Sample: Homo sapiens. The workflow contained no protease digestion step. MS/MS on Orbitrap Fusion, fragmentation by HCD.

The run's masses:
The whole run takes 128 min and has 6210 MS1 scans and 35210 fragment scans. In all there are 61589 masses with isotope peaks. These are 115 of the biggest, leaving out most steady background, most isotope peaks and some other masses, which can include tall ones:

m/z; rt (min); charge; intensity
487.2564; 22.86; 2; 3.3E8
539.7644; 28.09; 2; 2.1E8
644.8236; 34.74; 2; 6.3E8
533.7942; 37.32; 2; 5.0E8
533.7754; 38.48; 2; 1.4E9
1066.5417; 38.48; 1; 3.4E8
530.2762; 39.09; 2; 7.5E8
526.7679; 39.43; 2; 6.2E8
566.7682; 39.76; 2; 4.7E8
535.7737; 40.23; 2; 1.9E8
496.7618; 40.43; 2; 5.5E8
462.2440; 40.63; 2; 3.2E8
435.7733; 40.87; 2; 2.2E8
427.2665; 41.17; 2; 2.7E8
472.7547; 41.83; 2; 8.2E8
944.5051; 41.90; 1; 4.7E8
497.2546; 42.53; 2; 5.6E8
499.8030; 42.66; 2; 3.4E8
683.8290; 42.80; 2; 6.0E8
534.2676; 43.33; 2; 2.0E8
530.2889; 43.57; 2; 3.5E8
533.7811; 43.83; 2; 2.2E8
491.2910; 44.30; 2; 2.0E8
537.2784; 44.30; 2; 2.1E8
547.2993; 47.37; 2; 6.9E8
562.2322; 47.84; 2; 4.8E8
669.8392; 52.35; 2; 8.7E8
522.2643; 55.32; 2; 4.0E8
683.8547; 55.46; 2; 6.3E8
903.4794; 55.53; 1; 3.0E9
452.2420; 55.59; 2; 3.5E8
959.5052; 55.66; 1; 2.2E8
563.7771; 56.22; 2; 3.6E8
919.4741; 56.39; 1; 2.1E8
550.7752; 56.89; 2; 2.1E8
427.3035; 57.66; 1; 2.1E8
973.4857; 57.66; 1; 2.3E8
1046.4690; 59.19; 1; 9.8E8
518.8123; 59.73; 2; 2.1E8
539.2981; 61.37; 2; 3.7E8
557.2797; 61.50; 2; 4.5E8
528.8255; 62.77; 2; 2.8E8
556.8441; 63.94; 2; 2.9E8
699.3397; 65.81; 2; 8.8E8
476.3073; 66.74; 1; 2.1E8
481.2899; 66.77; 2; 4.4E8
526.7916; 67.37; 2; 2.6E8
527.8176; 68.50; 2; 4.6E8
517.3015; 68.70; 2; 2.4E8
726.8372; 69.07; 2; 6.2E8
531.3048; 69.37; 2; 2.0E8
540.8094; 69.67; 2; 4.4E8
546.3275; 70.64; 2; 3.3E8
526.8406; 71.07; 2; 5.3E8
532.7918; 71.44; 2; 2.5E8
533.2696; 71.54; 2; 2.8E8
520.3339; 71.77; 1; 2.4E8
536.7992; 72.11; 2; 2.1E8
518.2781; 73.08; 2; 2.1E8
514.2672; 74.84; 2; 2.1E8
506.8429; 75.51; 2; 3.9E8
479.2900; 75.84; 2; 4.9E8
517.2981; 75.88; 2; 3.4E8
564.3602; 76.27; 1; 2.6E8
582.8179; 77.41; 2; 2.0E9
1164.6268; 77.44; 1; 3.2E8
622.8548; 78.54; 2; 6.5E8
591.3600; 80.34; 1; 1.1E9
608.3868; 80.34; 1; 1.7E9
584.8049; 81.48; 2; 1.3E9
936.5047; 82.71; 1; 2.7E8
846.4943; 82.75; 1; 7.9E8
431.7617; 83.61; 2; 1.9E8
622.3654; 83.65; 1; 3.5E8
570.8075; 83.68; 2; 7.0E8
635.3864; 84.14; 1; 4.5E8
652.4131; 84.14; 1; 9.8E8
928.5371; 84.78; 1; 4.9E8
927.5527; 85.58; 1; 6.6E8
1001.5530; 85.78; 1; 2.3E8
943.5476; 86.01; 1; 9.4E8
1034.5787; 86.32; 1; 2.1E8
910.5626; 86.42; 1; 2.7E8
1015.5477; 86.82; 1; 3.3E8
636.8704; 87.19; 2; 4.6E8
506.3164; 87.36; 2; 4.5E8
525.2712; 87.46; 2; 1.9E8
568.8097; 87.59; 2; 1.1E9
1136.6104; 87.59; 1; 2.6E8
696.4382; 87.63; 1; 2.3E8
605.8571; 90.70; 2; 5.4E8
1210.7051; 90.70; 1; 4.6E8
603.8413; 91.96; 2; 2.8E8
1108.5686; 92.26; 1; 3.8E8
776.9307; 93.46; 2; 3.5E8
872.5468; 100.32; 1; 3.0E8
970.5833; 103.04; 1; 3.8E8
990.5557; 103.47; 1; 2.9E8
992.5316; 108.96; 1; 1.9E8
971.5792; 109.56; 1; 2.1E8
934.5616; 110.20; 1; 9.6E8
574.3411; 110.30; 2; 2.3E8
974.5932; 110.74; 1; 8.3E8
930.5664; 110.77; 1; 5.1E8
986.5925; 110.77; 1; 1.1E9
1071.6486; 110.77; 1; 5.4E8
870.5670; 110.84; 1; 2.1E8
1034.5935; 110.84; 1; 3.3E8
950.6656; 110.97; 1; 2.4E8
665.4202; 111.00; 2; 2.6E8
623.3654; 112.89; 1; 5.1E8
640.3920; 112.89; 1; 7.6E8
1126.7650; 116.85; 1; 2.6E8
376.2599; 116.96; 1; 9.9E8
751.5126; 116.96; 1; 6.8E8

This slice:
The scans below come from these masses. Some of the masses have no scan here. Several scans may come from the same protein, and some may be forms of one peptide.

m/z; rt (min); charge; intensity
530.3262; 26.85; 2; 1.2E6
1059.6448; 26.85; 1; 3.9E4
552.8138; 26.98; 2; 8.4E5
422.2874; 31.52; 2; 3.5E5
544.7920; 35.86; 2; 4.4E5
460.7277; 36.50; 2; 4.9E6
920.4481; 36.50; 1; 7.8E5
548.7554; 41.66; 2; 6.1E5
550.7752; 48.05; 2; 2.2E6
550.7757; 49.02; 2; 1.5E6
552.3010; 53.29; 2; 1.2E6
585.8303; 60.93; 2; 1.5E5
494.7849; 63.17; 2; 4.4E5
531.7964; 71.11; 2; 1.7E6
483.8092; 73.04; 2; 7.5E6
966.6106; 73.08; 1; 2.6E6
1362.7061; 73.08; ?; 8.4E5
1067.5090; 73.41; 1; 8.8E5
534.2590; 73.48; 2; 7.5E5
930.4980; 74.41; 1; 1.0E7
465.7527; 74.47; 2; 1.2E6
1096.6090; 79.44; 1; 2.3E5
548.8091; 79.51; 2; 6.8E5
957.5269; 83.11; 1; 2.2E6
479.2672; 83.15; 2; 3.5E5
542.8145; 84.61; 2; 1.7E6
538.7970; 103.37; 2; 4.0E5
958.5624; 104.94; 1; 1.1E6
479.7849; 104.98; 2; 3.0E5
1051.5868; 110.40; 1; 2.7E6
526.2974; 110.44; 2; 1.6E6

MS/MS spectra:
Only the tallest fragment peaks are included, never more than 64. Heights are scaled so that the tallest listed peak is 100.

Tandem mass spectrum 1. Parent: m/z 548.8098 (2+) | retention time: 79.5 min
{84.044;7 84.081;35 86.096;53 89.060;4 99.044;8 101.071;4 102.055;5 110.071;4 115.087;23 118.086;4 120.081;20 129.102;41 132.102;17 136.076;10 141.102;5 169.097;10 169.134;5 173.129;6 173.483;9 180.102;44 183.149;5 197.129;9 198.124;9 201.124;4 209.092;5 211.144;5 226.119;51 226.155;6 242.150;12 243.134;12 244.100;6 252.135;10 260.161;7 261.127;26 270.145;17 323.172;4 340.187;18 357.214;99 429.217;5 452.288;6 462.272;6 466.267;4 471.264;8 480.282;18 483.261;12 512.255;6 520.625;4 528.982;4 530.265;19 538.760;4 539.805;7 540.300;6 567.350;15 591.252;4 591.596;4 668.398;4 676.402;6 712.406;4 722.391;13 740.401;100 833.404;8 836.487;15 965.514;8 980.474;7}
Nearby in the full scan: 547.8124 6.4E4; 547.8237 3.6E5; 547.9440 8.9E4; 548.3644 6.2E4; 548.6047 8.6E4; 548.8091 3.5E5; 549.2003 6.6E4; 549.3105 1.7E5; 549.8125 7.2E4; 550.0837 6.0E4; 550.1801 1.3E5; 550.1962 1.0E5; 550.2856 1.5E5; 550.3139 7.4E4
Annotated peaks:
- y1 +I, 132.102
- y2 +Q, 260.161
- y3 +P, 357.214
- y5 +PL, 567.350
- y6 +T, 668.398
- y8 +PA, 836.487
- b2 +IM(ox), 261.127
- b4 +PA, 429.217
- b5 +T, 530.265
- b7 +PL, 740.401
- b9 +PQ, 965.514
- y2-H2O, 242.150
- y2-NH3, 243.134
- y3-NH3, 340.187
- y4-H2O, 452.288
- b2-CH4SO, 197.129
- b5-CH4SO, 466.267
- b5-H2O, 512.255
- b7-CH4SO, 676.402
- b7-H2O, 722.391
- a7, 712.406
- parent-H2O++, 539.805
- parent-NH3++, 540.300
- internal-PA-CO, 141.102
- internal-PA, 169.097
- internal-PL-CO, 183.149
- internal-PQ-CO, 198.124
- internal-PL, 211.144
- internal-PQ, 226.119
- internal-PAT-H2O, 252.135
- internal-PAT, 270.145
- internal-PATPL, 480.282
- imm Q-NH3, 84.044
- imm L/I, 86.096
- imm Q, 101.071
Sequence: IM(ox)PATPLPQI - 0.99
From: Protein lin-54 homolog (LIN54, Q6MZP7)

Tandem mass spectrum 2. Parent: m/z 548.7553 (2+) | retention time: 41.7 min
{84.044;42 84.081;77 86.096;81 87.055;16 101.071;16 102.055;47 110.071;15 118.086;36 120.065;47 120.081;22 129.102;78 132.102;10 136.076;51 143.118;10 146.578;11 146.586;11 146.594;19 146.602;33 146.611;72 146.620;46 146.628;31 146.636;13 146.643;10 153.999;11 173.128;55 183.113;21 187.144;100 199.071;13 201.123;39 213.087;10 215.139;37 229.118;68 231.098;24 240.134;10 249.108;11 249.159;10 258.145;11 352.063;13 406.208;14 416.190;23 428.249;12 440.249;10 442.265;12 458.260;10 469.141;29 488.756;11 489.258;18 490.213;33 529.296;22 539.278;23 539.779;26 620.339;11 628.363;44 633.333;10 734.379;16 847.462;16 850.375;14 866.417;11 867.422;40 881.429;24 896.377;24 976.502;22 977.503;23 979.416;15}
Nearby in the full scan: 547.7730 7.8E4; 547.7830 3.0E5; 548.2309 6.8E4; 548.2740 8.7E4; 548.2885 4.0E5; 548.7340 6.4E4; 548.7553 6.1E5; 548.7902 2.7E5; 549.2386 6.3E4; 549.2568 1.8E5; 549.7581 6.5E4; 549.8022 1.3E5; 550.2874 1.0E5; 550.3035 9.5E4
Annotated peaks:
- y4, 469.141
- y8, 896.377
- b2 +SL, 201.123
- b4 +KE, 458.260
- b5 +A, 529.296
- b6 +V, 628.363
- b2-H2O, 183.113
- b4-H2O, 440.249
- a2, 173.128
- imm E-H2O, 84.044
- imm K-NH3, 84.081
- imm L/I, 86.096
- imm E, 102.055
Sequence: SLKEAVDMTC - 0.90
From: General transcription factor IIH subunit 2-like protein (GTF2H2C, Q6P1K8)

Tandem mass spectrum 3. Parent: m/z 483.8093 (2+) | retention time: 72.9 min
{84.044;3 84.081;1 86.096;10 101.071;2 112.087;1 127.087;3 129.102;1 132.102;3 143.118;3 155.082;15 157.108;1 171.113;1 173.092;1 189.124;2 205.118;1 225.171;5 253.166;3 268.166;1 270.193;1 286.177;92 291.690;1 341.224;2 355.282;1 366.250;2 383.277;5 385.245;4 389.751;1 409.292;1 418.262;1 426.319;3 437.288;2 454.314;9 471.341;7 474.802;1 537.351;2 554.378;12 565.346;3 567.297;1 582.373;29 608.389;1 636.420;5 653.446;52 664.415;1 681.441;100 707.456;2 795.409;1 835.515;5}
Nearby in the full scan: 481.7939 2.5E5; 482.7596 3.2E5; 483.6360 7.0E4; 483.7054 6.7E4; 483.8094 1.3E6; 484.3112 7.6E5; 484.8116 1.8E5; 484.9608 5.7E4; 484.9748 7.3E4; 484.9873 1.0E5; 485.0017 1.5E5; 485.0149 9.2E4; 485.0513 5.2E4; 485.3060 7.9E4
Annotated peaks:
- y1 +L, 132.102
- y2 +G, 189.124
- y3 +P, 286.177
- y4 +V, 385.245
- b2 +RL, 270.193
- b3 +L, 383.277
- b4 +A, 454.314
- b5 +Q, 582.373
- b5++, 291.690
- b6 +V, 681.441
- b6++, 341.224
- b7++ +P, 389.751
- b8 +G, 835.515
- b8++, 418.262
- y2-H2O, 171.113
- y3-H2O, 268.166
- b2-NH3, 253.166
- b3-NH3, 366.250
- b4-NH3, 437.288
- b5-NH3, 565.346
- b6-NH3, 664.415
- a3, 355.282
- a4, 426.319
- a5, 554.378
- a6, 653.446
- parent-H2O++, 474.802
- internal-PG-CO, 127.087
- internal-PG, 155.082
- imm Q-NH3, 84.044
- imm L/I, 86.096
- imm Q, 101.071
- imm R-NH3, 112.087
Sequence: RLLAQVPGL - 0.99
From: Centriolar satellite-associated tubulin polyglutamylase complex regulator 1 (CSTPP1, Q9H6J7)

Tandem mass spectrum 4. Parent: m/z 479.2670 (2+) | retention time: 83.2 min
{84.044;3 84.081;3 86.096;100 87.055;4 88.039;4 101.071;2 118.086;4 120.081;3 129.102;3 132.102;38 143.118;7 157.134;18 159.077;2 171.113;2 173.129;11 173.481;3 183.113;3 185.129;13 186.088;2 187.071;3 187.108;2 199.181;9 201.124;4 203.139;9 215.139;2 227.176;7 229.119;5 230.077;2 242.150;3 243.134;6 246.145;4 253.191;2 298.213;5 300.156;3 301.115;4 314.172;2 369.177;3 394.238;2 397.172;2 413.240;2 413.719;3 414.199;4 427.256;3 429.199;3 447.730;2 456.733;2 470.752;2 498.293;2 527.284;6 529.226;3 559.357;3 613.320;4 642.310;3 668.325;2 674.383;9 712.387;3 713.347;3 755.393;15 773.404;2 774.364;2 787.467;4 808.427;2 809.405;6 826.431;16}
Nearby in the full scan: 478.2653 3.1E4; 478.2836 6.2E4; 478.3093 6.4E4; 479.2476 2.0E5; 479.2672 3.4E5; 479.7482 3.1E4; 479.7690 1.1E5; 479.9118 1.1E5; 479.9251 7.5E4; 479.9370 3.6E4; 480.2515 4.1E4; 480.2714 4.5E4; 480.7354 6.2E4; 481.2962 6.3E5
Annotated peaks:
- y1 +L, 132.102
- y2 +A, 203.139
- b2 +IL, 227.176
- b3 +A, 298.213
- b5 +ND, 527.284
- b7 +LD, 755.393
- b8 +A, 826.431
- y3-H2O, 300.156
- y4-H2O, 413.240
- y6-H2O, 642.310
- y7-H2O, 713.347
- b8-H2O, 808.427
- b8-NH3, 809.405
- a2, 199.181
- parent-NH3++, 470.752
- internal-DA-CO, 159.077
- internal-AN, 186.088
- internal-DA, 187.071
- internal-DL-CO, 201.124
- internal-DL, 229.119
- internal-ND, 230.077
- internal-AND, 301.115
- internal-LAND, 414.199
- imm L/I, 86.096
- imm N, 87.055
- imm D, 88.039
Sequence: ILANDLDAL - 0.95
From: Protein O-mannose kinase (POMK, Q9H5K3)
Probable co-eluting peptide: ALLEADVNI (2+), giving b2 185.129, y2 246.145, b4 427.256, b5 498.293, b6 613.320, b7 712.387, y7 773.404

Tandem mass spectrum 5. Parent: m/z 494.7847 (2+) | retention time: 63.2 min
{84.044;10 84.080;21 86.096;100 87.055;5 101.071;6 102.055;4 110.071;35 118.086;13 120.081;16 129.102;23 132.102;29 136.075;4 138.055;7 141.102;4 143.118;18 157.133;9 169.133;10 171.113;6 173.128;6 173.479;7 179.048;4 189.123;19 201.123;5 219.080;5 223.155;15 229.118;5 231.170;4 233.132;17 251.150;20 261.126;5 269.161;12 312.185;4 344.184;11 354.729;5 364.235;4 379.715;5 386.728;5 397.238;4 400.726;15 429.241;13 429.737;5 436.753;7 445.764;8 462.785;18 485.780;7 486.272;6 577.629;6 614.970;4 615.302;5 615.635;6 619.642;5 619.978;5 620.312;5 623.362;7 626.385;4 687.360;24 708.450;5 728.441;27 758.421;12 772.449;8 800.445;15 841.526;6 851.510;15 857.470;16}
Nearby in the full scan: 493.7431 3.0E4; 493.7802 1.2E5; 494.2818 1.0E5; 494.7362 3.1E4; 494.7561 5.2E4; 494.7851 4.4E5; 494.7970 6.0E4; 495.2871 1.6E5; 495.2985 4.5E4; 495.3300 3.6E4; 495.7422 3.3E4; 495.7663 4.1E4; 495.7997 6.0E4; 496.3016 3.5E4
Annotated peaks:
- y1 +L, 132.102
- y2 +G, 189.123
- y7, 728.441
- y8 +L, 841.526
- b2 +M(ox)L, 261.126
- b6, 687.360
- b6++, 344.184
- b7 +L, 800.445
- b7++, 400.726
- b8 +G, 857.470
- b8++, 429.241
- y2-H2O, 171.113
- b4-NH3++, 229.118
- b6-CH4SO, 623.362
- a2, 233.132
- a7, 772.449
- parent-CH4SO++, 462.785
- parent-H2O++, 485.780
- parent-NH3++, 486.272
- imm L/I, 86.096
- imm N, 87.055
Sequence: M(ox)LGRVNLGL - 0.99
From: Transmembrane protein 209 (TMEM209, Q96SK2)

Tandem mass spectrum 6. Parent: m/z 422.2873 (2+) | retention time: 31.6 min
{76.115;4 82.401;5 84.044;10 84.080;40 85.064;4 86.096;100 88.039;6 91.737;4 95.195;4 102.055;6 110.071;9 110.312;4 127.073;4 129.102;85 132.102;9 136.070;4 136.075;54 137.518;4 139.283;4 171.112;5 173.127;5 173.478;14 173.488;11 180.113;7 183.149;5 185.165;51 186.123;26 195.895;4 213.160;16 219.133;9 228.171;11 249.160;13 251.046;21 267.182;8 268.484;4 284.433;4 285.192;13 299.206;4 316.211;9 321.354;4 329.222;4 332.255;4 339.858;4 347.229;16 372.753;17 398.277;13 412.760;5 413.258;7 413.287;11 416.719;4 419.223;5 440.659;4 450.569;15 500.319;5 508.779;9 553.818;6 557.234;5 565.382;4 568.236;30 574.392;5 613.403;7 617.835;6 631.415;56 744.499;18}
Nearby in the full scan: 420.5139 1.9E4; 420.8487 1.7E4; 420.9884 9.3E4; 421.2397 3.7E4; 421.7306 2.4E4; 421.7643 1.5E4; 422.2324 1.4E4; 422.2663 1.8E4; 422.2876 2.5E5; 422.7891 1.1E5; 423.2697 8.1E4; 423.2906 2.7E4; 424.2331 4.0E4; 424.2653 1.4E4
Annotated peaks:
- y1 +L, 132.102
- y2 +S, 219.133
- y3 +K, 347.229
- y5 +KV, 574.392
- y6 +G, 631.415
- y6++, 316.211
- y7 +L, 744.499
- y7++, 372.753
- b2 +VL, 213.160
- b4 +GK, 398.277
- y3-H2O, 329.222
- y6-H2O, 613.403
- a2, 185.165
- internal-GKV, 285.192
- internal-LGK, 299.206
- internal-GKVK, 413.287
- imm K-NH3, 84.080
- imm L/I, 86.096
Sequence: VLGKVKSL - 0.99
From: Arrestin domain-containing protein 3 (ARRDC3, Q96B67)

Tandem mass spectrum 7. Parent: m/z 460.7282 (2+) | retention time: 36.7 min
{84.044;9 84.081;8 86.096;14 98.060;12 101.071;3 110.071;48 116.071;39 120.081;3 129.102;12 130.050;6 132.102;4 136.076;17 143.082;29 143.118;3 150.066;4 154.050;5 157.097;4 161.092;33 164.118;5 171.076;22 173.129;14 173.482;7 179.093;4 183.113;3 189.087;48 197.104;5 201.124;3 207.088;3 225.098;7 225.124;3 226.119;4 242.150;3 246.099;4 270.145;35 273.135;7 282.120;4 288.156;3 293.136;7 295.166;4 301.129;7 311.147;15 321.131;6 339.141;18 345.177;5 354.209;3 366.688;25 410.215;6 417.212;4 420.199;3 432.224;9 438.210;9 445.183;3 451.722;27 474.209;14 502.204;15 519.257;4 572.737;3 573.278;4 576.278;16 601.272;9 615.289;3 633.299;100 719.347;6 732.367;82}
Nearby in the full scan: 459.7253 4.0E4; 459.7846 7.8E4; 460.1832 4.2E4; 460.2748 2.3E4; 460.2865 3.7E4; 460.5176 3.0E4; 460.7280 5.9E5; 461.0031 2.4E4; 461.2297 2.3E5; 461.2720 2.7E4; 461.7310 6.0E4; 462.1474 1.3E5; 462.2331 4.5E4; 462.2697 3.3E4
Annotated peaks:
- y1 +L, 132.102
- y2 +Y, 295.166
- y3 +H, 432.224
- y4 +S, 519.257
- y5 +G, 576.278
- y6 +G, 633.299
- y7 +V, 732.367
- y7++, 366.688
- y8++ +T, 417.212
- b2 +ST, 189.087
- b3 +V, 288.156
- b4 +G, 345.177
- y6-H2O, 615.289
- b2-H2O, 171.076
- b3-H2O, 270.145
- a2, 161.092
- parent-H2O++, 451.722
- internal-VG-CO, 129.102
- internal-VG, 157.097
- internal-TV-CO, 173.129
- internal-TV-H2O, 183.113
- internal-SH-CO, 197.104
- internal-TV, 201.124
- internal-SH-H2O, 207.088
- internal-SH, 225.098
- internal-HY-CO, 273.135
- internal-GSH, 282.120
- internal-HY, 301.129
- internal-GGSH, 339.141
- internal-GSHY, 445.183
- imm L/I, 86.096
- imm H, 110.071
- imm Y, 136.076
Sequence: STVGGSHYL - 0.99
From: UDP-glucuronosyltransferase 3A2 (UGT3A2, Q3SY77)

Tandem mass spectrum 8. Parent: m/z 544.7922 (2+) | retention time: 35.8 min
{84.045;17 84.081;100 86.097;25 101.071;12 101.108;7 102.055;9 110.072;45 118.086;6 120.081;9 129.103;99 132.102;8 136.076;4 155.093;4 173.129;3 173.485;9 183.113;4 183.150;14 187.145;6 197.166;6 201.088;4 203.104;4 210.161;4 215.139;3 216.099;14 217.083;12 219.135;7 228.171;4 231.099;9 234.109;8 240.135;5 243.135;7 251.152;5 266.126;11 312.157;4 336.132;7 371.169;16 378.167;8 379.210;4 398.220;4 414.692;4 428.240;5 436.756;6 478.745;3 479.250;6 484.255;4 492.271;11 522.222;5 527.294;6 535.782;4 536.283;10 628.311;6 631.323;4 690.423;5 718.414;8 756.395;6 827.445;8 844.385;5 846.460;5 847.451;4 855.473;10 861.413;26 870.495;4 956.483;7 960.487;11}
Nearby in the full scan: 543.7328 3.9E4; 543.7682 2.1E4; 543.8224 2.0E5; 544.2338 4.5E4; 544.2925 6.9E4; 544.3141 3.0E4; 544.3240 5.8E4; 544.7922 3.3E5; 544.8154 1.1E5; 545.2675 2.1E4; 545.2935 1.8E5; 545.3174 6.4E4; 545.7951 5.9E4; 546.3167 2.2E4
Annotated peaks:
- y2 +QS, 234.109
- y3 +H, 371.169
- y4 +L, 484.255
- y5 +F, 631.323
- y7 +TE, 861.413
- y8 +V, 960.487
- b2 +KV, 228.171
- b6, 718.414
- b7 +H, 855.473
- b7++, 428.240
- b8++ +Q, 492.271
- y2-H2O, 216.099
- y2-NH3, 217.083
- y7-NH3, 844.385
- b2-H2O, 210.161
- a1, 101.108
- a6, 690.423
- parent-H2O++, 535.782
- parent-NH3++, 536.283
- internal-TEF, 378.167
- internal-LHQ, 379.210
- internal-FLH, 398.220
- imm E-H2O, 84.045
- imm K-NH3, 84.081
- imm L/I, 86.097
- imm Q, 101.071
- imm E, 102.055
- imm H, 110.072
- imm F, 120.081
Sequence: KVTEFLHQS - 0.99
From: Progesterone-induced-blocking factor 1 (PIBF1, Q8WXW3)

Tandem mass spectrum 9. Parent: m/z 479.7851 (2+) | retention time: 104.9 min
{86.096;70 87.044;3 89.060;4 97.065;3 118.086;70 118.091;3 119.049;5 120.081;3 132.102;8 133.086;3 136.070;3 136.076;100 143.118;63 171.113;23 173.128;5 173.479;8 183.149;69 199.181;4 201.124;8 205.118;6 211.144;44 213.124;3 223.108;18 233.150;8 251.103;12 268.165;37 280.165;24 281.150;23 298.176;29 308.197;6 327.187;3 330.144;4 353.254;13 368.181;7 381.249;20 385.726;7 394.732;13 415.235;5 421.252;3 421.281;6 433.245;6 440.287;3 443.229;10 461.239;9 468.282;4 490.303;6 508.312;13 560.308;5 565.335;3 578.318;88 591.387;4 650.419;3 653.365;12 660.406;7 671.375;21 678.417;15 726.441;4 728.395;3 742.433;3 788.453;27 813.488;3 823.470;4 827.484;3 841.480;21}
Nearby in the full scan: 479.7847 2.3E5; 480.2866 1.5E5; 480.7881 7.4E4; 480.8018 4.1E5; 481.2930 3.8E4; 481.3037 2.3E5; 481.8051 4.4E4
Annotated peaks:
- y1 +V, 118.086
- y2 +Y, 281.150
- y3 +S, 368.181
- y5 +PL, 578.318
- y7 +PI, 788.453
- b2 +GL, 171.113
- b3 +P, 268.165
- b4 +I, 381.249
- b6 +PL, 591.387
- b7 +S, 678.417
- b8 +Y, 841.480
- y5-H2O, 560.308
- b7-H2O, 660.406
- b8-H2O, 823.470
- a2, 143.118
- a4, 353.254
- a7, 650.419
- a8, 813.488
- internal-LS-CO, 173.128
- internal-LP-CO, 183.149
- internal-LS, 201.124
- internal-LP, 211.144
- internal-SY-CO, 223.108
- internal-SY, 251.103
- internal-PLS-H2O, 280.165
- internal-PLS, 298.176
- internal-PIP, 308.197
- internal-LPIP, 421.281
- internal-PLSY, 461.239
- internal-PIPLS, 508.312
- internal-PIPLSY, 671.375
- imm L/I, 86.096
- imm Y, 136.076
Sequence: GLPIPLSYV - 0.99
From: UDP-glucuronosyltransferase 3A2 (UGT3A2, Q3SY77)

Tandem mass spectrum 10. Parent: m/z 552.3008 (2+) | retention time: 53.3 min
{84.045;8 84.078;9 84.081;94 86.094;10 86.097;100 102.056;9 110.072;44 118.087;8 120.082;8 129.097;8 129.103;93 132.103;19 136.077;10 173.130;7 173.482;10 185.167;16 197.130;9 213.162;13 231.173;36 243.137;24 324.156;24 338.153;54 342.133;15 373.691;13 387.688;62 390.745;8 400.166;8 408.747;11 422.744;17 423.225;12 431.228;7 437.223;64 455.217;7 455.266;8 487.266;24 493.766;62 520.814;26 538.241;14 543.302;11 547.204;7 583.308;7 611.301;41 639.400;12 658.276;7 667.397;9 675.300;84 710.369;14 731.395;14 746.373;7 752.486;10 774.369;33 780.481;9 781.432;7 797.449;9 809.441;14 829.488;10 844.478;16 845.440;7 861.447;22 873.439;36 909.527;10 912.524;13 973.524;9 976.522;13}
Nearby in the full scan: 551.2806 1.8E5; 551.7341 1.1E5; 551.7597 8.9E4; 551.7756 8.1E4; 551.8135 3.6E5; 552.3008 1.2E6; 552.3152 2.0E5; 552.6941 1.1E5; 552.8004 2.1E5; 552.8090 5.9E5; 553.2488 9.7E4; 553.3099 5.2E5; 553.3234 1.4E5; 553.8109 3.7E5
Annotated peaks:
- y1 +V, 118.087
- y2 +L, 231.173
- b4, 538.241
- b5 +H, 675.300
- b5++, 338.153
- b6 +V, 774.369
- b6++, 387.688
- b7 +V, 873.439
- b7++, 437.223
- b8++ +L, 493.766
- y2-H2O, 213.162
- b5-CH4SO, 611.301
- b5-NH3, 658.276
- b6-CH4SO, 710.369
- b7-CH4SO, 809.441
- a6, 746.373
- a7, 845.440
- parent-H2O++, 543.302
- internal-FDH, 400.166
- internal-M(ox)FDH, 547.204
- imm K-NH3, 84.081
- imm L/I, 86.097
- imm H, 110.072
- imm F, 120.082
Sequence: KM(ox)FDHVVLV - 0.99
From: Voltage-dependent T-type calcium channel subunit alpha-1H (CACNA1H, O95180) (or a close relative)
Probable co-eluting peptide: KM(ox)DRALLEL (2+), giving y1 132.103, b6 731.395, y7 829.488, b7 844.478, b8 973.524, y8 976.522

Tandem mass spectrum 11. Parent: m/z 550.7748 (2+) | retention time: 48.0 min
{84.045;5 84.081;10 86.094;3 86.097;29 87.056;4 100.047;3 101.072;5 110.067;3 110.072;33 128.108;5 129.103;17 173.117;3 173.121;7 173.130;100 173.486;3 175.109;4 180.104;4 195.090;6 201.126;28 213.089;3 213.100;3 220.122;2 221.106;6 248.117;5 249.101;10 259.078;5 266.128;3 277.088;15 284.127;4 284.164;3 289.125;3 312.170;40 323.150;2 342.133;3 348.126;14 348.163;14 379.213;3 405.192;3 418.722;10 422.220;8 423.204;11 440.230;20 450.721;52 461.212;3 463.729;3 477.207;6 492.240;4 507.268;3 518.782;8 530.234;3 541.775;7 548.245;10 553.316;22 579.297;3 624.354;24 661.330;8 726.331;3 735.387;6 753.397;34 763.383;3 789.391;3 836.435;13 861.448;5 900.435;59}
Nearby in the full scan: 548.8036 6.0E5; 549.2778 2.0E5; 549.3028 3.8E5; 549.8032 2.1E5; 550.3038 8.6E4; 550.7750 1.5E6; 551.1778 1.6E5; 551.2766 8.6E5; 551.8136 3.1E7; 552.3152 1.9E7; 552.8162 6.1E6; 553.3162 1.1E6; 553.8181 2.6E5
Annotated peaks:
- y2 +GV, 175.109
- y3 +H, 312.170
- y4 +Q, 440.230
- y5 +I, 553.316
- y6 +A, 624.354
- y7 +E, 753.397
- y8 +M(ox), 900.435
- y8++, 450.721
- y9++ +I, 507.268
- b2 +SI, 201.126
- b3 +M(ox), 348.163
- b4 +E, 477.207
- b5 +A, 548.245
- b6 +I, 661.330
- b7 +Q, 789.391
- b8++ +H, 463.729
- b9++ +G, 492.240
- y4-H2O, 422.220
- y4-NH3, 423.204
- y7-H2O, 735.387
- y8-CH4SO, 836.435
- y8-CH4SO++, 418.722
- b3-CH4SO, 284.164
- b5-H2O, 530.234
- a2, 173.130
- parent-CH4SO++, 518.782
- parent-H2O++, 541.775
- internal-HG, 195.090
- internal-M(ox)E-H2O, 259.078
- internal-QH, 266.128
- internal-M(ox)E, 277.088
- internal-QHG, 323.150
- internal-M(ox)EA, 348.126
- internal-IQH, 379.213
- internal-IM(ox)EA, 461.212
- imm E-H2O, 84.045
- imm L/I, 86.097
- imm Q, 101.072
- imm H, 110.072
Sequence: SIM(ox)EAIQHGV - 0.99
From: UDP-glucuronosyltransferase 3A2 (UGT3A2, Q3SY77)

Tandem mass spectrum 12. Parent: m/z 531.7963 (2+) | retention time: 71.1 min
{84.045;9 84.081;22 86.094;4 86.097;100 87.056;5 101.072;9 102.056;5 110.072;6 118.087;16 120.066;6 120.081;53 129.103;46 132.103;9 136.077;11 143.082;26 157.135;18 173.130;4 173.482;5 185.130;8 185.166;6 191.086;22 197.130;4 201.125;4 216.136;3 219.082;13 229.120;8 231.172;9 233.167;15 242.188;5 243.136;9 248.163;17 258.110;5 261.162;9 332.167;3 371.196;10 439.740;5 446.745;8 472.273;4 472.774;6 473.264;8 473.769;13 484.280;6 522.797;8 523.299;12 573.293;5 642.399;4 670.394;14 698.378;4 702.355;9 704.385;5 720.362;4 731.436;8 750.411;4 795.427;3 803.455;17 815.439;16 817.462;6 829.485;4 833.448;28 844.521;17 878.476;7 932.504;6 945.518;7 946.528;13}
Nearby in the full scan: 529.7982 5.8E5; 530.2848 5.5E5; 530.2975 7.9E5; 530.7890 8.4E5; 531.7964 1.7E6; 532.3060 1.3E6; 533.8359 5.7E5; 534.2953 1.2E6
Annotated peaks:
- y1 +T, 120.066
- y2 +K, 248.163
- y6, 731.436
- y7 +I, 844.521
- b2 +SM, 219.082
- b3 +I, 332.167
- b6 +EQL, 702.355
- b7 +I, 815.439
- b8++ +K, 472.273
- y1-H2O, 102.056
- a2, 191.086
- parent-H2O++, 522.797
- internal-IEQ, 371.196
- internal-IEQL, 484.280
- imm E-H2O, 84.045
- imm K-NH3, 84.081
- imm L/I, 86.097
- imm Q, 101.072
Sequence: SMIEQLIKT - 0.90
From: Proteasome adapter and scaffold protein ECM29 (ECPAS, Q5VYK3)

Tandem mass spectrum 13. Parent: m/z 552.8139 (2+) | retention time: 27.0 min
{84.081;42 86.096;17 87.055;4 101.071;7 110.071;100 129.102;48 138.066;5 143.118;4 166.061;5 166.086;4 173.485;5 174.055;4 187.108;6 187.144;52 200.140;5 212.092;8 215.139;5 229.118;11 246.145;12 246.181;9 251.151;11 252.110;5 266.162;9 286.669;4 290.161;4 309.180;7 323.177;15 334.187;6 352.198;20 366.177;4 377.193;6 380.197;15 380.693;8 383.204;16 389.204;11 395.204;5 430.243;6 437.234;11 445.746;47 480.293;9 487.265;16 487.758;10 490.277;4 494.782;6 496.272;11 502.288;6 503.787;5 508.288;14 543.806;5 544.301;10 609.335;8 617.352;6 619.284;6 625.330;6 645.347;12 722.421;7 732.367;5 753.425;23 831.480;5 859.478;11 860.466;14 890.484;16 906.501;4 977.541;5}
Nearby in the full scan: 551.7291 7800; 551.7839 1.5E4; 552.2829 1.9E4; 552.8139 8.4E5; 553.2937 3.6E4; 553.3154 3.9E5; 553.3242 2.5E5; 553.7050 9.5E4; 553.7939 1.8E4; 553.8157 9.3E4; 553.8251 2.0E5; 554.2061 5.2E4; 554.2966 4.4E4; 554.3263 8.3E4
Annotated peaks:
- y2 +NL, 246.145
- y3 +H, 383.204
- y5 +EI, 625.330
- y6 +K, 753.425
- y7 +H, 890.484
- y7++, 445.746
- y8++ +L, 502.288
- b2 +TL, 215.139
- b3 +H, 352.198
- b4 +K, 480.293
- b5 +E, 609.335
- b6 +I, 722.421
- b7 +H, 859.478
- b7++, 430.243
- b8++ +N, 487.265
- y2-NH3, 229.118
- y3-NH3, 366.177
- y7-NH3++, 437.234
- b3-H2O, 334.187
- a2, 187.144
- a7, 831.480
- parent-H2O++, 543.806
- parent-NH3++, 544.301
- internal-LH, 251.151
- internal-HN, 252.110
- internal-HK, 266.162
- internal-HKE-H2O, 377.193
- internal-HKE, 395.204
- internal-LHKE, 508.288
- imm K-NH3, 84.081
- imm L/I, 86.096
- imm N, 87.055
- imm H, 110.071
Sequence: TLHKEIHNL - 0.99
From: Shootin-1 (SHTN1, A0MZ66)

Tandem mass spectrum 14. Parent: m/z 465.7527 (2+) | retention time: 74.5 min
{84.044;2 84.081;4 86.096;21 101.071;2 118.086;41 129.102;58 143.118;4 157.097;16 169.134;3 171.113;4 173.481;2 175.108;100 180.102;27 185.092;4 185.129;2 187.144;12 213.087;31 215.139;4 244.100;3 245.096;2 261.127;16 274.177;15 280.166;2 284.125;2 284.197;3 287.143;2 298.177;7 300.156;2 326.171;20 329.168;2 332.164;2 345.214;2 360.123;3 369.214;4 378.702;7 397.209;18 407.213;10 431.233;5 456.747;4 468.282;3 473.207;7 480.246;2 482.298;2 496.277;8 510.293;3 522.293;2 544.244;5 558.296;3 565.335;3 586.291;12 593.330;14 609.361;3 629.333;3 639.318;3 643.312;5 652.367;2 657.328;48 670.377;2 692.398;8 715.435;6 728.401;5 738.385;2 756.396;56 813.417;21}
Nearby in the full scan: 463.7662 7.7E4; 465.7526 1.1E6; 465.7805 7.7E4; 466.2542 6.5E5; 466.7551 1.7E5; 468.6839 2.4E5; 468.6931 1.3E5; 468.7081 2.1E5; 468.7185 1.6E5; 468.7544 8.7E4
Annotated peaks:
- y1 +V, 118.086
- y2 +G, 175.108
- y3 +V, 274.177
- y4 +A, 345.214
- y7 +PDI, 670.377
- b2 +LM(ox), 261.127
- b4 +PD, 473.207
- b5 +I, 586.291
- b6 +A, 657.328
- b7 +V, 756.396
- b8 +G, 813.417
- y2-H2O, 157.097
- y7-H2O, 652.367
- b5-CH4SO, 522.293
- b6-CH4SO, 593.330
- b6-H2O, 639.318
- b7-CH4SO, 692.398
- b7-H2O, 738.385
- a5, 558.296
- a6, 629.333
- a7, 728.401
- parent-H2O++, 456.747
- internal-AV-CO, 143.118
- internal-AV, 171.113
- internal-PD-CO, 185.092
- internal-IA, 185.129
- internal-PD, 213.087
- internal-M(ox)P, 245.096
- internal-IAV, 284.197
- internal-DIA, 300.156
- internal-PDI, 326.171
- internal-M(ox)PD, 360.123
- internal-PDIA, 397.209
- internal-PDIAV, 496.277
- imm L/I, 86.096
Sequence: LM(ox)PDIAVGV - 0.99
From: BTB/POZ domain-containing protein 7 (BTBD7, Q9P203)

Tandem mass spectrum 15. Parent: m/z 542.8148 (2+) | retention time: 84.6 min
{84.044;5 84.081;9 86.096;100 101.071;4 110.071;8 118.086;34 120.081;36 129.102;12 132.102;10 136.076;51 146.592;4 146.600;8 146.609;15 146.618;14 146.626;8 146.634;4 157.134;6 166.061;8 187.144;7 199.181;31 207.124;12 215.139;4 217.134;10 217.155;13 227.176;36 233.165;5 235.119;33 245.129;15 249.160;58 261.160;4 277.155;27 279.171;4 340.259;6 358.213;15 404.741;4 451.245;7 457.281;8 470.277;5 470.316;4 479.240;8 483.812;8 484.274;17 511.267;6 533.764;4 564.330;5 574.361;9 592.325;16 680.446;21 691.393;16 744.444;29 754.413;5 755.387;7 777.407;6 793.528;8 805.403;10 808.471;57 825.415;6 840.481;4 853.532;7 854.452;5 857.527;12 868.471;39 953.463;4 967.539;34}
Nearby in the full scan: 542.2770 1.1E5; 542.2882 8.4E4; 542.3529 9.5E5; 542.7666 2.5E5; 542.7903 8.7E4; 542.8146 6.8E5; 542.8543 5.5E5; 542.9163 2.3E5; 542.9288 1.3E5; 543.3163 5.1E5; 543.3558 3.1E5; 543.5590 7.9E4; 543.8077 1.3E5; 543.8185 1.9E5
Annotated peaks:
- y1 +V, 118.086
- y2 +V, 217.155
- y5 +PFL, 574.361
- y7 +PH, 808.471
- y7++, 404.741
- b2 +YI, 277.155
- b4 +PH, 511.267
- b6 +PF, 755.387
- b7 +L, 868.471
- b8 +V, 967.539
- b8++, 484.274
- a2, 249.160
- a7, 840.481
- internal-PH-CO, 207.124
- internal-PF-CO, 217.134
- internal-FL-CO, 233.165
- internal-PH, 235.119
- internal-PF, 245.129
- internal-FL, 261.160
- internal-PFL, 358.213
- internal-PFLV, 457.281
- internal-PHPF, 479.240
- internal-PHPFL, 592.325
- internal-PHPFLV, 691.393
- imm L/I, 86.096
- imm H, 110.071
- imm F, 120.081
- imm Y, 136.076
Sequence: YIPHPFLVV - 0.98
From: Guanine nucleotide exchange factor subunit RIC1 (RIC1, Q4ADV7)

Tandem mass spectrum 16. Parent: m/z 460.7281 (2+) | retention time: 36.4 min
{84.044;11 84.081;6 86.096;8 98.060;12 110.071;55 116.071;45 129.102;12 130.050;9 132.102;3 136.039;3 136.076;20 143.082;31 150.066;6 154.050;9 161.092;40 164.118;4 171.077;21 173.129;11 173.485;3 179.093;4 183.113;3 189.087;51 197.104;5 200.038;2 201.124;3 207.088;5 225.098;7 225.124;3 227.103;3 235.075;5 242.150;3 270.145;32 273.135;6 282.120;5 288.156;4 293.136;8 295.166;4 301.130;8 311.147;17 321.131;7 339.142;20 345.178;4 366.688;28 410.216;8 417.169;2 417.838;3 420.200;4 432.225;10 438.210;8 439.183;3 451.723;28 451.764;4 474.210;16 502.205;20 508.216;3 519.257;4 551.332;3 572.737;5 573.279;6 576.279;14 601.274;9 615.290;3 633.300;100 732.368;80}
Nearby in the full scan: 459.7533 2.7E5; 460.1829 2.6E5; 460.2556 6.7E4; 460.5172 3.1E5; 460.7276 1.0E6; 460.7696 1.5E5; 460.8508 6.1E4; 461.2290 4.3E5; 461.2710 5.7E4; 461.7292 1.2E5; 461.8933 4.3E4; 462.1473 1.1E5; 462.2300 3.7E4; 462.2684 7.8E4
Same precursor as scan 7 and at about the same time. Recurring here: scan 7's y1, y2, y3, y4, y5, y6, y7 and y7++.
Annotated peaks:
- y1 +L, 132.102
- y2 +Y, 295.166
- y3 +H, 432.225
- y4 +S, 519.257
- y5 +G, 576.279
- y6 +G, 633.300
- y7 +V, 732.368
- y7++, 366.688
- b2 +ST, 189.087
- b3 +V, 288.156
- b4 +G, 345.178
- y6-H2O, 615.290
- b2-H2O, 171.077
- b3-H2O, 270.145
- a2, 161.092
- parent-H2O++, 451.723
- internal-TV-CO, 173.129
- internal-TV-H2O, 183.113
- internal-SH-CO, 197.104
- internal-TV, 201.124
- internal-SH-H2O, 207.088
- internal-SH, 225.098
- internal-HY-CO, 273.135
- internal-GSH, 282.120
- internal-HY, 301.130
- internal-GGSH, 339.142
- imm L/I, 86.096
- imm H, 110.071
- imm Y, 136.076
Sequence: STVGGSHYL - 0.99
From: UDP-glucuronosyltransferase 3A2 (UGT3A2, Q3SY77)

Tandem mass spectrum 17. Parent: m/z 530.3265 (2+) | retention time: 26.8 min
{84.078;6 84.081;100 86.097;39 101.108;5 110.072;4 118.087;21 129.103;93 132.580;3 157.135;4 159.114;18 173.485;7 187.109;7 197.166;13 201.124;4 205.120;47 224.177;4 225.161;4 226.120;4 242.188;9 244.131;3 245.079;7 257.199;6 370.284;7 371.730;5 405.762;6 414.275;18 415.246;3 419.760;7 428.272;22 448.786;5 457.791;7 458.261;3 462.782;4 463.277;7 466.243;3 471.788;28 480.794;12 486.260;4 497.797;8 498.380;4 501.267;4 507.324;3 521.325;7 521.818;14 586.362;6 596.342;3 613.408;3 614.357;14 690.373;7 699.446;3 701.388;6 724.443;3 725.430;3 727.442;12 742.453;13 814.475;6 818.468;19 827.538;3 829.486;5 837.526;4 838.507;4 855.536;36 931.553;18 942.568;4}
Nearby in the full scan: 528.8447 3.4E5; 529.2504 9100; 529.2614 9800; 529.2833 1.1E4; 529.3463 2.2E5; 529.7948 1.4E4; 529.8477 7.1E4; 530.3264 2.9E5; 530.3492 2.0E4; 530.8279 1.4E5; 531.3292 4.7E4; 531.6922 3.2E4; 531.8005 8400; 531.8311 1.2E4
Annotated peaks:
- y1 +V, 118.087
- y2 +S, 205.120
- y6, 690.373
- y7 +K, 818.468
- y8 +L, 931.553
- b2 +KL, 242.188
- b3 +K, 370.284
- b4 +K, 498.380
- b5 +D, 613.408
- b6 +E, 742.453
- b6++, 371.730
- b7 +I, 855.536
- b7++, 428.272
- b8 +S, 942.568
- b8++, 471.788
- y2-H2O, 187.109
- b2-H2O, 224.177
- b2-NH3, 225.161
- b6-H2O, 724.443
- b6-NH3, 725.430
- b7-H2O, 837.526
- b7-NH3, 838.507
- b7-NH3++, 419.760
- b8-H2O++, 462.782
- b8-NH3++, 463.277
- a1, 101.108
- a7, 827.538
- parent-H2O++, 521.325
- parent-NH3++, 521.818
- internal-IS, 201.124
- internal-KD, 244.131
- internal-DE, 245.079
- internal-KK, 257.199
- internal-KDEI, 486.260
- internal-KKDE, 501.267
- imm K-NH3, 84.081
- imm L/I, 86.097
Sequence: KLKKDEISV - 0.99
From: Tetratricopeptide repeat protein 19, mitochondrial (TTC19, Q6DKK2)

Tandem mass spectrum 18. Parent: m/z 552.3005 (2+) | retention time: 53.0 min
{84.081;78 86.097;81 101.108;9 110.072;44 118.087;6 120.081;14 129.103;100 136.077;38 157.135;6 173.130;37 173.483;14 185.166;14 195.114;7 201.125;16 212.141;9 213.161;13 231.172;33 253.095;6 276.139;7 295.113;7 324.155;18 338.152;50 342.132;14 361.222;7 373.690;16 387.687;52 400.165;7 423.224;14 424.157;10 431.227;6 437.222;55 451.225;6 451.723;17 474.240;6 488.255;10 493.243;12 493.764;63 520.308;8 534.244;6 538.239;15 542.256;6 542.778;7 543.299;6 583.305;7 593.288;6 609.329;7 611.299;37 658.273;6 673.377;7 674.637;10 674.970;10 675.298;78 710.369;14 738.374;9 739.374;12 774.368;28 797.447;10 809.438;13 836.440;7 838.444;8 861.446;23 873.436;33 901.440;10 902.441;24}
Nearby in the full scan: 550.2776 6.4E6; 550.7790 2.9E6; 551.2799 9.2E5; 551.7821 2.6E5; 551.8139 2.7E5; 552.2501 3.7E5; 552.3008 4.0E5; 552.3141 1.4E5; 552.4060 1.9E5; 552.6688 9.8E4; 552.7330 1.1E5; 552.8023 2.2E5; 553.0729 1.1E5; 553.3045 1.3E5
The same precursor as scan 10 and at about the same time. The peaks in common include scan 10's b5++, b6, b6++, b7, b7++, b8++, y1 and y2.
Annotated peaks:
- y1 +V, 118.087
- y2 +L, 231.172
- y8++, 488.255
- b2 +KM(ox), 276.139
- b4 +FD, 538.239
- b5 +H, 675.298
- b5++, 338.152
- b6 +V, 774.368
- b6++, 387.687
- b7 +V, 873.436
- b7++, 437.222
- b8++ +L, 493.764
- y2-H2O, 213.161
- b2-CH4SO, 212.141
- b4-CH4SO, 474.240
- b5-CH4SO, 611.299
- b5-NH3, 658.273
- b6-CH4SO, 710.369
- b7-CH4SO, 809.438
- a1, 101.108
- parent-CH4SO++, 520.308
- parent-H2O++, 543.299
- internal-DH, 253.095
- internal-M(ox)F, 295.113
- internal-FDH, 400.165
- imm K-NH3, 84.081
- imm L/I, 86.097
- imm H, 110.072
- imm F, 120.081
Sequence: KM(ox)FDHVVLV - 0.99
From: Voltage-dependent T-type calcium channel subunit alpha-1H (CACNA1H, O95180) (or a close relative)

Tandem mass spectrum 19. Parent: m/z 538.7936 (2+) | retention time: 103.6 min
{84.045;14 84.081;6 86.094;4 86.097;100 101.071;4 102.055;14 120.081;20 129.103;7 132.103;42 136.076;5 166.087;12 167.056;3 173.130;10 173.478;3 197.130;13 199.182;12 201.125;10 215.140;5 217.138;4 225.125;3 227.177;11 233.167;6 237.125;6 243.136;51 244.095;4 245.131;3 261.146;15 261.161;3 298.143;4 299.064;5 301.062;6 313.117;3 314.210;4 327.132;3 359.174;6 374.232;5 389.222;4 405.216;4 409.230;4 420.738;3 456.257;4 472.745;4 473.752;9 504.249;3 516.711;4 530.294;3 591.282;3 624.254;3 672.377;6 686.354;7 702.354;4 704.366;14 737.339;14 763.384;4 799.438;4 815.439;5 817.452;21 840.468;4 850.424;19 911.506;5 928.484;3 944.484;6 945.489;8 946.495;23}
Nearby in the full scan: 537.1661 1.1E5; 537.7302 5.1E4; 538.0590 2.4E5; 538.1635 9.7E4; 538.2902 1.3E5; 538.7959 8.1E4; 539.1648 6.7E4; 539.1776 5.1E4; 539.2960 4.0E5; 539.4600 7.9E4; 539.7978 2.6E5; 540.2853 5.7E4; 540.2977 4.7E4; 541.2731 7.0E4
Annotated peaks:
- y1 +F, 166.087
- y2 +A, 237.125
- y4 +PA, 405.216
- y7 +PFN, 763.384
- b2 +TV, 201.125
- b3 +L, 314.210
- b6 +PFN, 672.377
- b8 +PA, 840.468
- b9 +A, 911.506
- a2, 173.130
- internal-PFN, 359.174
- imm L/I, 86.097
- imm F, 120.081
Sequence: TVLPFNPAAF - 0.99
From: Proteasome adapter and scaffold protein ECM29 (ECPAS, Q5VYK3)
Probable co-eluting peptide: FLQDLSLEL (2+), giving y1 132.103, y2 261.146, b2 261.161, y3 374.232, b3 389.222, b4 504.249, b6 704.366, b7 817.452, b8 946.495

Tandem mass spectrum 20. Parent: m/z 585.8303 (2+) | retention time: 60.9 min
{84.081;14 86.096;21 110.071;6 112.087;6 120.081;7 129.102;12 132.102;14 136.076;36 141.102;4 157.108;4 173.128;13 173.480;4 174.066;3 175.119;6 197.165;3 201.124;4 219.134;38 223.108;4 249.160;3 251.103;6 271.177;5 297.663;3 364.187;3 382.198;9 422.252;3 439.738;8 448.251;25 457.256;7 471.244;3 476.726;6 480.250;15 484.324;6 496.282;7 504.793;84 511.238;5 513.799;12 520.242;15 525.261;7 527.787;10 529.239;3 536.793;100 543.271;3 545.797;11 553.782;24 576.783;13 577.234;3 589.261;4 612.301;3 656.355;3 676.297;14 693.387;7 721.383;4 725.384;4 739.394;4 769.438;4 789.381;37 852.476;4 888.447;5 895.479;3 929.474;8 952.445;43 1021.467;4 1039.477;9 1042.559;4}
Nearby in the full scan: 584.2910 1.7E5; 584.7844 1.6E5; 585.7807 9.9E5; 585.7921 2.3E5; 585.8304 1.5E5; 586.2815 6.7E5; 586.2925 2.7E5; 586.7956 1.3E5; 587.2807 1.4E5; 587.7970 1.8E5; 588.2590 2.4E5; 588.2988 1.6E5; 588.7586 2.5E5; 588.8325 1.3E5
Annotated peaks: no ion series assigned
Sequence: unknown

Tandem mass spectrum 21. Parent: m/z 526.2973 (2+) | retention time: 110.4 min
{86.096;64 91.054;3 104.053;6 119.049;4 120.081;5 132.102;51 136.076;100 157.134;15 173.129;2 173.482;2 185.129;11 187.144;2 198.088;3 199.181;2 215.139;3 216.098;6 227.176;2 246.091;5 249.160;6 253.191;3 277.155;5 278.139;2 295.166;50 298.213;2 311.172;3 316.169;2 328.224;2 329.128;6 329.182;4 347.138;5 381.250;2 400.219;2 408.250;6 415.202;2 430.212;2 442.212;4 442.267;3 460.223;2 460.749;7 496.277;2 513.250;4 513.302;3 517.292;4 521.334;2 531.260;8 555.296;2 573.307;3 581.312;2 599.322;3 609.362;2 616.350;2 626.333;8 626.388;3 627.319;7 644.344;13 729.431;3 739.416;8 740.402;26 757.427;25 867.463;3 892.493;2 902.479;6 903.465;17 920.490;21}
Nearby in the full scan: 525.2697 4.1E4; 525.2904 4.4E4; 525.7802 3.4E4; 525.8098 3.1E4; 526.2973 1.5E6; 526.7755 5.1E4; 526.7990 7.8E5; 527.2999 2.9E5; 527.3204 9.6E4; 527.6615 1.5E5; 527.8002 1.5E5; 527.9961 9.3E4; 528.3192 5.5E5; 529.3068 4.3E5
Annotated peaks:
- y1 +L, 132.102
- y2 +Y, 295.166
- y3 +L, 408.250
- y4 +L, 521.334
- y7 +MNT, 867.463
- b2 +AL, 185.129
- b3 +M, 316.169
- b4 +N, 430.212
- b5 +T, 531.260
- b6 +L, 644.344
- b7 +L, 757.427
- b8 +Y, 920.490
- y2-H2O, 277.155
- b5-H2O, 513.250
- b6-H2O, 626.333
- b6-NH3, 627.319
- b7-H2O, 739.416
- b7-NH3, 740.402
- b8-H2O, 902.479
- b8-NH3, 903.465
- a2, 157.134
- a6, 616.350
- a7, 729.431
- a8, 892.493
- parent-H2O++, 517.292
- internal-TL-CO, 187.144
- internal-NT-H2O, 198.088
- internal-LL-CO, 199.181
- internal-TL, 215.139
- internal-NT, 216.098
- internal-LL, 227.176
- internal-MN, 246.091
- internal-NTL-H2O, 311.172
- internal-TLL, 328.224
- internal-MNT-H2O, 329.128
- internal-NTL, 329.182
- internal-MNT, 347.138
- internal-NTLL, 442.267
- internal-LMNT, 460.223
- imm L/I, 86.096
- imm M, 104.053
- imm Y, 136.076
Sequence: ALMNTLLYL - 0.99
From: Protein O-mannose kinase (POMK, Q9H5K3)

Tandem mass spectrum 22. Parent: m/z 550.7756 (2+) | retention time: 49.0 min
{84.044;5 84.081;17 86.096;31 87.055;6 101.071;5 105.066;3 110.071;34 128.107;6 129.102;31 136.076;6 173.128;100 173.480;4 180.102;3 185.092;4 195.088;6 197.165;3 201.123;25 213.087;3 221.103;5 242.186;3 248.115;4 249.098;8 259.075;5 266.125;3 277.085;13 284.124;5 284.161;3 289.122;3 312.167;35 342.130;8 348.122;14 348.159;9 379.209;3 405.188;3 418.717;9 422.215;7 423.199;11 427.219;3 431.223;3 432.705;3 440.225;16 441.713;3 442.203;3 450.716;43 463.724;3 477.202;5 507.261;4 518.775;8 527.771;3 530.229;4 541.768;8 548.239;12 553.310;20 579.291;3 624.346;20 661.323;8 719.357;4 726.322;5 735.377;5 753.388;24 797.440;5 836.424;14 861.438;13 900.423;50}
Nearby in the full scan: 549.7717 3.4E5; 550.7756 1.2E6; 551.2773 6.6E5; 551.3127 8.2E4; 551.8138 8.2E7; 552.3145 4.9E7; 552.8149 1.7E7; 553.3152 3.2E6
The same precursor as scan 11. The peaks in common include that scan's y3, y4, y5, y6, y7, y8, y8++ and y9++.
Annotated peaks:
- y3 +HGV, 312.167
- y4 +Q, 440.225
- y5 +I, 553.310
- y6 +A, 624.346
- y7 +E, 753.388
- y8 +M(ox), 900.423
- y8++, 450.716
- y9++ +I, 507.261
- b2 +SI, 201.123
- b3 +M(ox), 348.159
- b4 +E, 477.202
- b5 +A, 548.239
- b6 +I, 661.323
- b8++ +QH, 463.724
- y4-H2O, 422.215
- y4-NH3, 423.199
- y7-H2O, 735.377
- y8-CH4SO, 836.424
- y8-CH4SO++, 418.717
- y8-H2O++, 441.713
- y8-NH3++, 442.203
- b3-CH4SO, 284.161
- b5-H2O, 530.229
- a2, 173.128
- parent-CH4SO++, 518.775
- parent-H2O++, 541.768
- internal-HG, 195.088
- internal-M(ox)E-H2O, 259.075
- internal-QH, 266.125
- internal-M(ox)E, 277.085
- internal-M(ox)EA, 348.122
- internal-IQH, 379.209
- imm E-H2O, 84.044
- imm L/I, 86.096
- imm Q, 101.071
- imm H, 110.071
Sequence: SIM(ox)EAIQHGV - 0.99
From: UDP-glucuronosyltransferase 3A2 (UGT3A2, Q3SY77)

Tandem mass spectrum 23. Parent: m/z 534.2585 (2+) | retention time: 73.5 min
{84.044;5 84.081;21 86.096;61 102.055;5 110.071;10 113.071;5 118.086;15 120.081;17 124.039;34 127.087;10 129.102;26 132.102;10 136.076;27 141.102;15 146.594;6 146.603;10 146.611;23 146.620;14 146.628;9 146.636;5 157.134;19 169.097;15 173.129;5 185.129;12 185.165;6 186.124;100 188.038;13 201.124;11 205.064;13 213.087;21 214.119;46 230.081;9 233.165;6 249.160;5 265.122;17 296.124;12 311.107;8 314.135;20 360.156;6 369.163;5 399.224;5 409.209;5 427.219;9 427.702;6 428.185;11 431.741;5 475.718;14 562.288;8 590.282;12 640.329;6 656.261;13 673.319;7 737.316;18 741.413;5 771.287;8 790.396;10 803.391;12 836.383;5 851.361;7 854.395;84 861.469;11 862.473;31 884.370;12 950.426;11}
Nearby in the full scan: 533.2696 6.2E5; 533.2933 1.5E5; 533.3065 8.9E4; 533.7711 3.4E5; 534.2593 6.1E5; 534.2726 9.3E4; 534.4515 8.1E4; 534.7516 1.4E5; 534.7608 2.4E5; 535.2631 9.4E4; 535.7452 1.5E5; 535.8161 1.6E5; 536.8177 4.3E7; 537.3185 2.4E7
Annotated peaks:
- y1 +V, 118.086
- y2 +M(ox), 265.122
- y3 +Y, 428.185
- y7, 854.395
- b2 +NV, 214.119
- b6, 640.329
- b7 +Y, 803.391
- b8 +M(ox), 950.426
- y2-CH4SO, 201.124
- y7-CH4SO, 790.396
- y7-H2O, 836.383
- a2, 186.124
- internal-PDT-H2O, 296.124
- internal-PDT, 314.135
- internal-PDTL, 427.219
- internal-PDTLY, 590.282
- internal-PDTLYM(ox), 737.316
- imm L/I, 86.096
- imm Y, 136.076
Sequence: NVPDTLYM(ox)V - 0.98
From: BTB/POZ domain-containing protein 7 (BTBD7, Q9P203)

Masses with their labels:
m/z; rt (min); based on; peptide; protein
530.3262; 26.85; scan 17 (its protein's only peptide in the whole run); KLKKDEISV; TTC19 (rests on one peptide)
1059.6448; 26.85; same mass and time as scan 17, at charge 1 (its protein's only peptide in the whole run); KLKKDEISV; TTC19 (rests on one peptide)
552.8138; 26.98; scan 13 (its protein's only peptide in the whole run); TLHKEIHNL; SHTN1 (rests on one peptide)
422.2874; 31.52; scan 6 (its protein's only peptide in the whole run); VLGKVKSL; ARRDC3 (rests on one peptide)
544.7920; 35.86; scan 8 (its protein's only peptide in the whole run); KVTEFLHQS; PIBF1 (rests on one peptide)
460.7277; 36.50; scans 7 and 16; STVGGSHYL; UGT3A2
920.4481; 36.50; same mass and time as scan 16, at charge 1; STVGGSHYL; UGT3A2
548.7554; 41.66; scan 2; SLKEAVDMTC; GTF2H2C
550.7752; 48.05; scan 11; SIM(ox)EAIQHGV; UGT3A2
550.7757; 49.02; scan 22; SIM(ox)EAIQHGV; UGT3A2
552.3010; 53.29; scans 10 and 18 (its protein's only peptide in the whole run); KM(ox)FDHVVLV; CACNA1H (or a close relative) (rests on one peptide)
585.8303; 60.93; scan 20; no label; -
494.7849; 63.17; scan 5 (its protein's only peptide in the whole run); M(ox)LGRVNLGL; TMEM209 (rests on one peptide)
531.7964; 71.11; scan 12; SMIEQLIKT; ECPAS
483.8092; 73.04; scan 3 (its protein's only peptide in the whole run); RLLAQVPGL; CSTPP1 (rests on one peptide)
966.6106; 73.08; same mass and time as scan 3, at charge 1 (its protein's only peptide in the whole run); RLLAQVPGL; CSTPP1 (rests on one peptide)
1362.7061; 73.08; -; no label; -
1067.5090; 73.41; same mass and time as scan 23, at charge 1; NVPDTLYM(ox)V; BTBD7
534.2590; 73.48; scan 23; NVPDTLYM(ox)V; BTBD7
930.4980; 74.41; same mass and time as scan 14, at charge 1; LM(ox)PDIAVGV; BTBD7
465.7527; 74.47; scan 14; LM(ox)PDIAVGV; BTBD7
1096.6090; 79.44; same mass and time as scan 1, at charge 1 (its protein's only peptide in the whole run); IM(ox)PATPLPQI; LIN54 (rests on one peptide)
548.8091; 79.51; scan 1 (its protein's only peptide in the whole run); IM(ox)PATPLPQI; LIN54 (rests on one peptide)
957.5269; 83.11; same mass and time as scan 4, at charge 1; ILANDLDAL; POMK
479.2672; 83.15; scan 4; ILANDLDAL; POMK
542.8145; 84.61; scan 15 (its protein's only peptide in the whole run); YIPHPFLVV; RIC1 (rests on one peptide)
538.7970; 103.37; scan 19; TVLPFNPAAF; ECPAS
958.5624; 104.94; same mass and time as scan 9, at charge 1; GLPIPLSYV; UGT3A2
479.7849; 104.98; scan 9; GLPIPLSYV; UGT3A2
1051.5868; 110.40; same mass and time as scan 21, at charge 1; ALMNTLLYL; POMK
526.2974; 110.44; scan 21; ALMNTLLYL; POMK

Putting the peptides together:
- Scans 4 and 21: 2 peptides of Protein O-mannose kinase (POMK, Q9H5K3). These scans cover residues 28-36 and 223-231 of its 350 residues.
- Scans 7, 9, 11, 16 and 22: 3 peptides of UDP-glucuronosyltransferase 3A2 (UGT3A2, Q3SY77). These scans cover residues 29-37, 176-184 and 374-383 of its 523 residues.
- Scans 12 and 19: 2 peptides of Proteasome adapter and scaffold protein ECM29 (ECPAS, Q5VYK3). These scans cover residues 583-592 and 731-739 of its 1845 residues.
- Scans 14 and 23: 2 peptides of BTB/POZ domain-containing protein 7 (BTBD7, Q9P203). These scans cover residues 607-615 and 870-878 of its 1132 residues.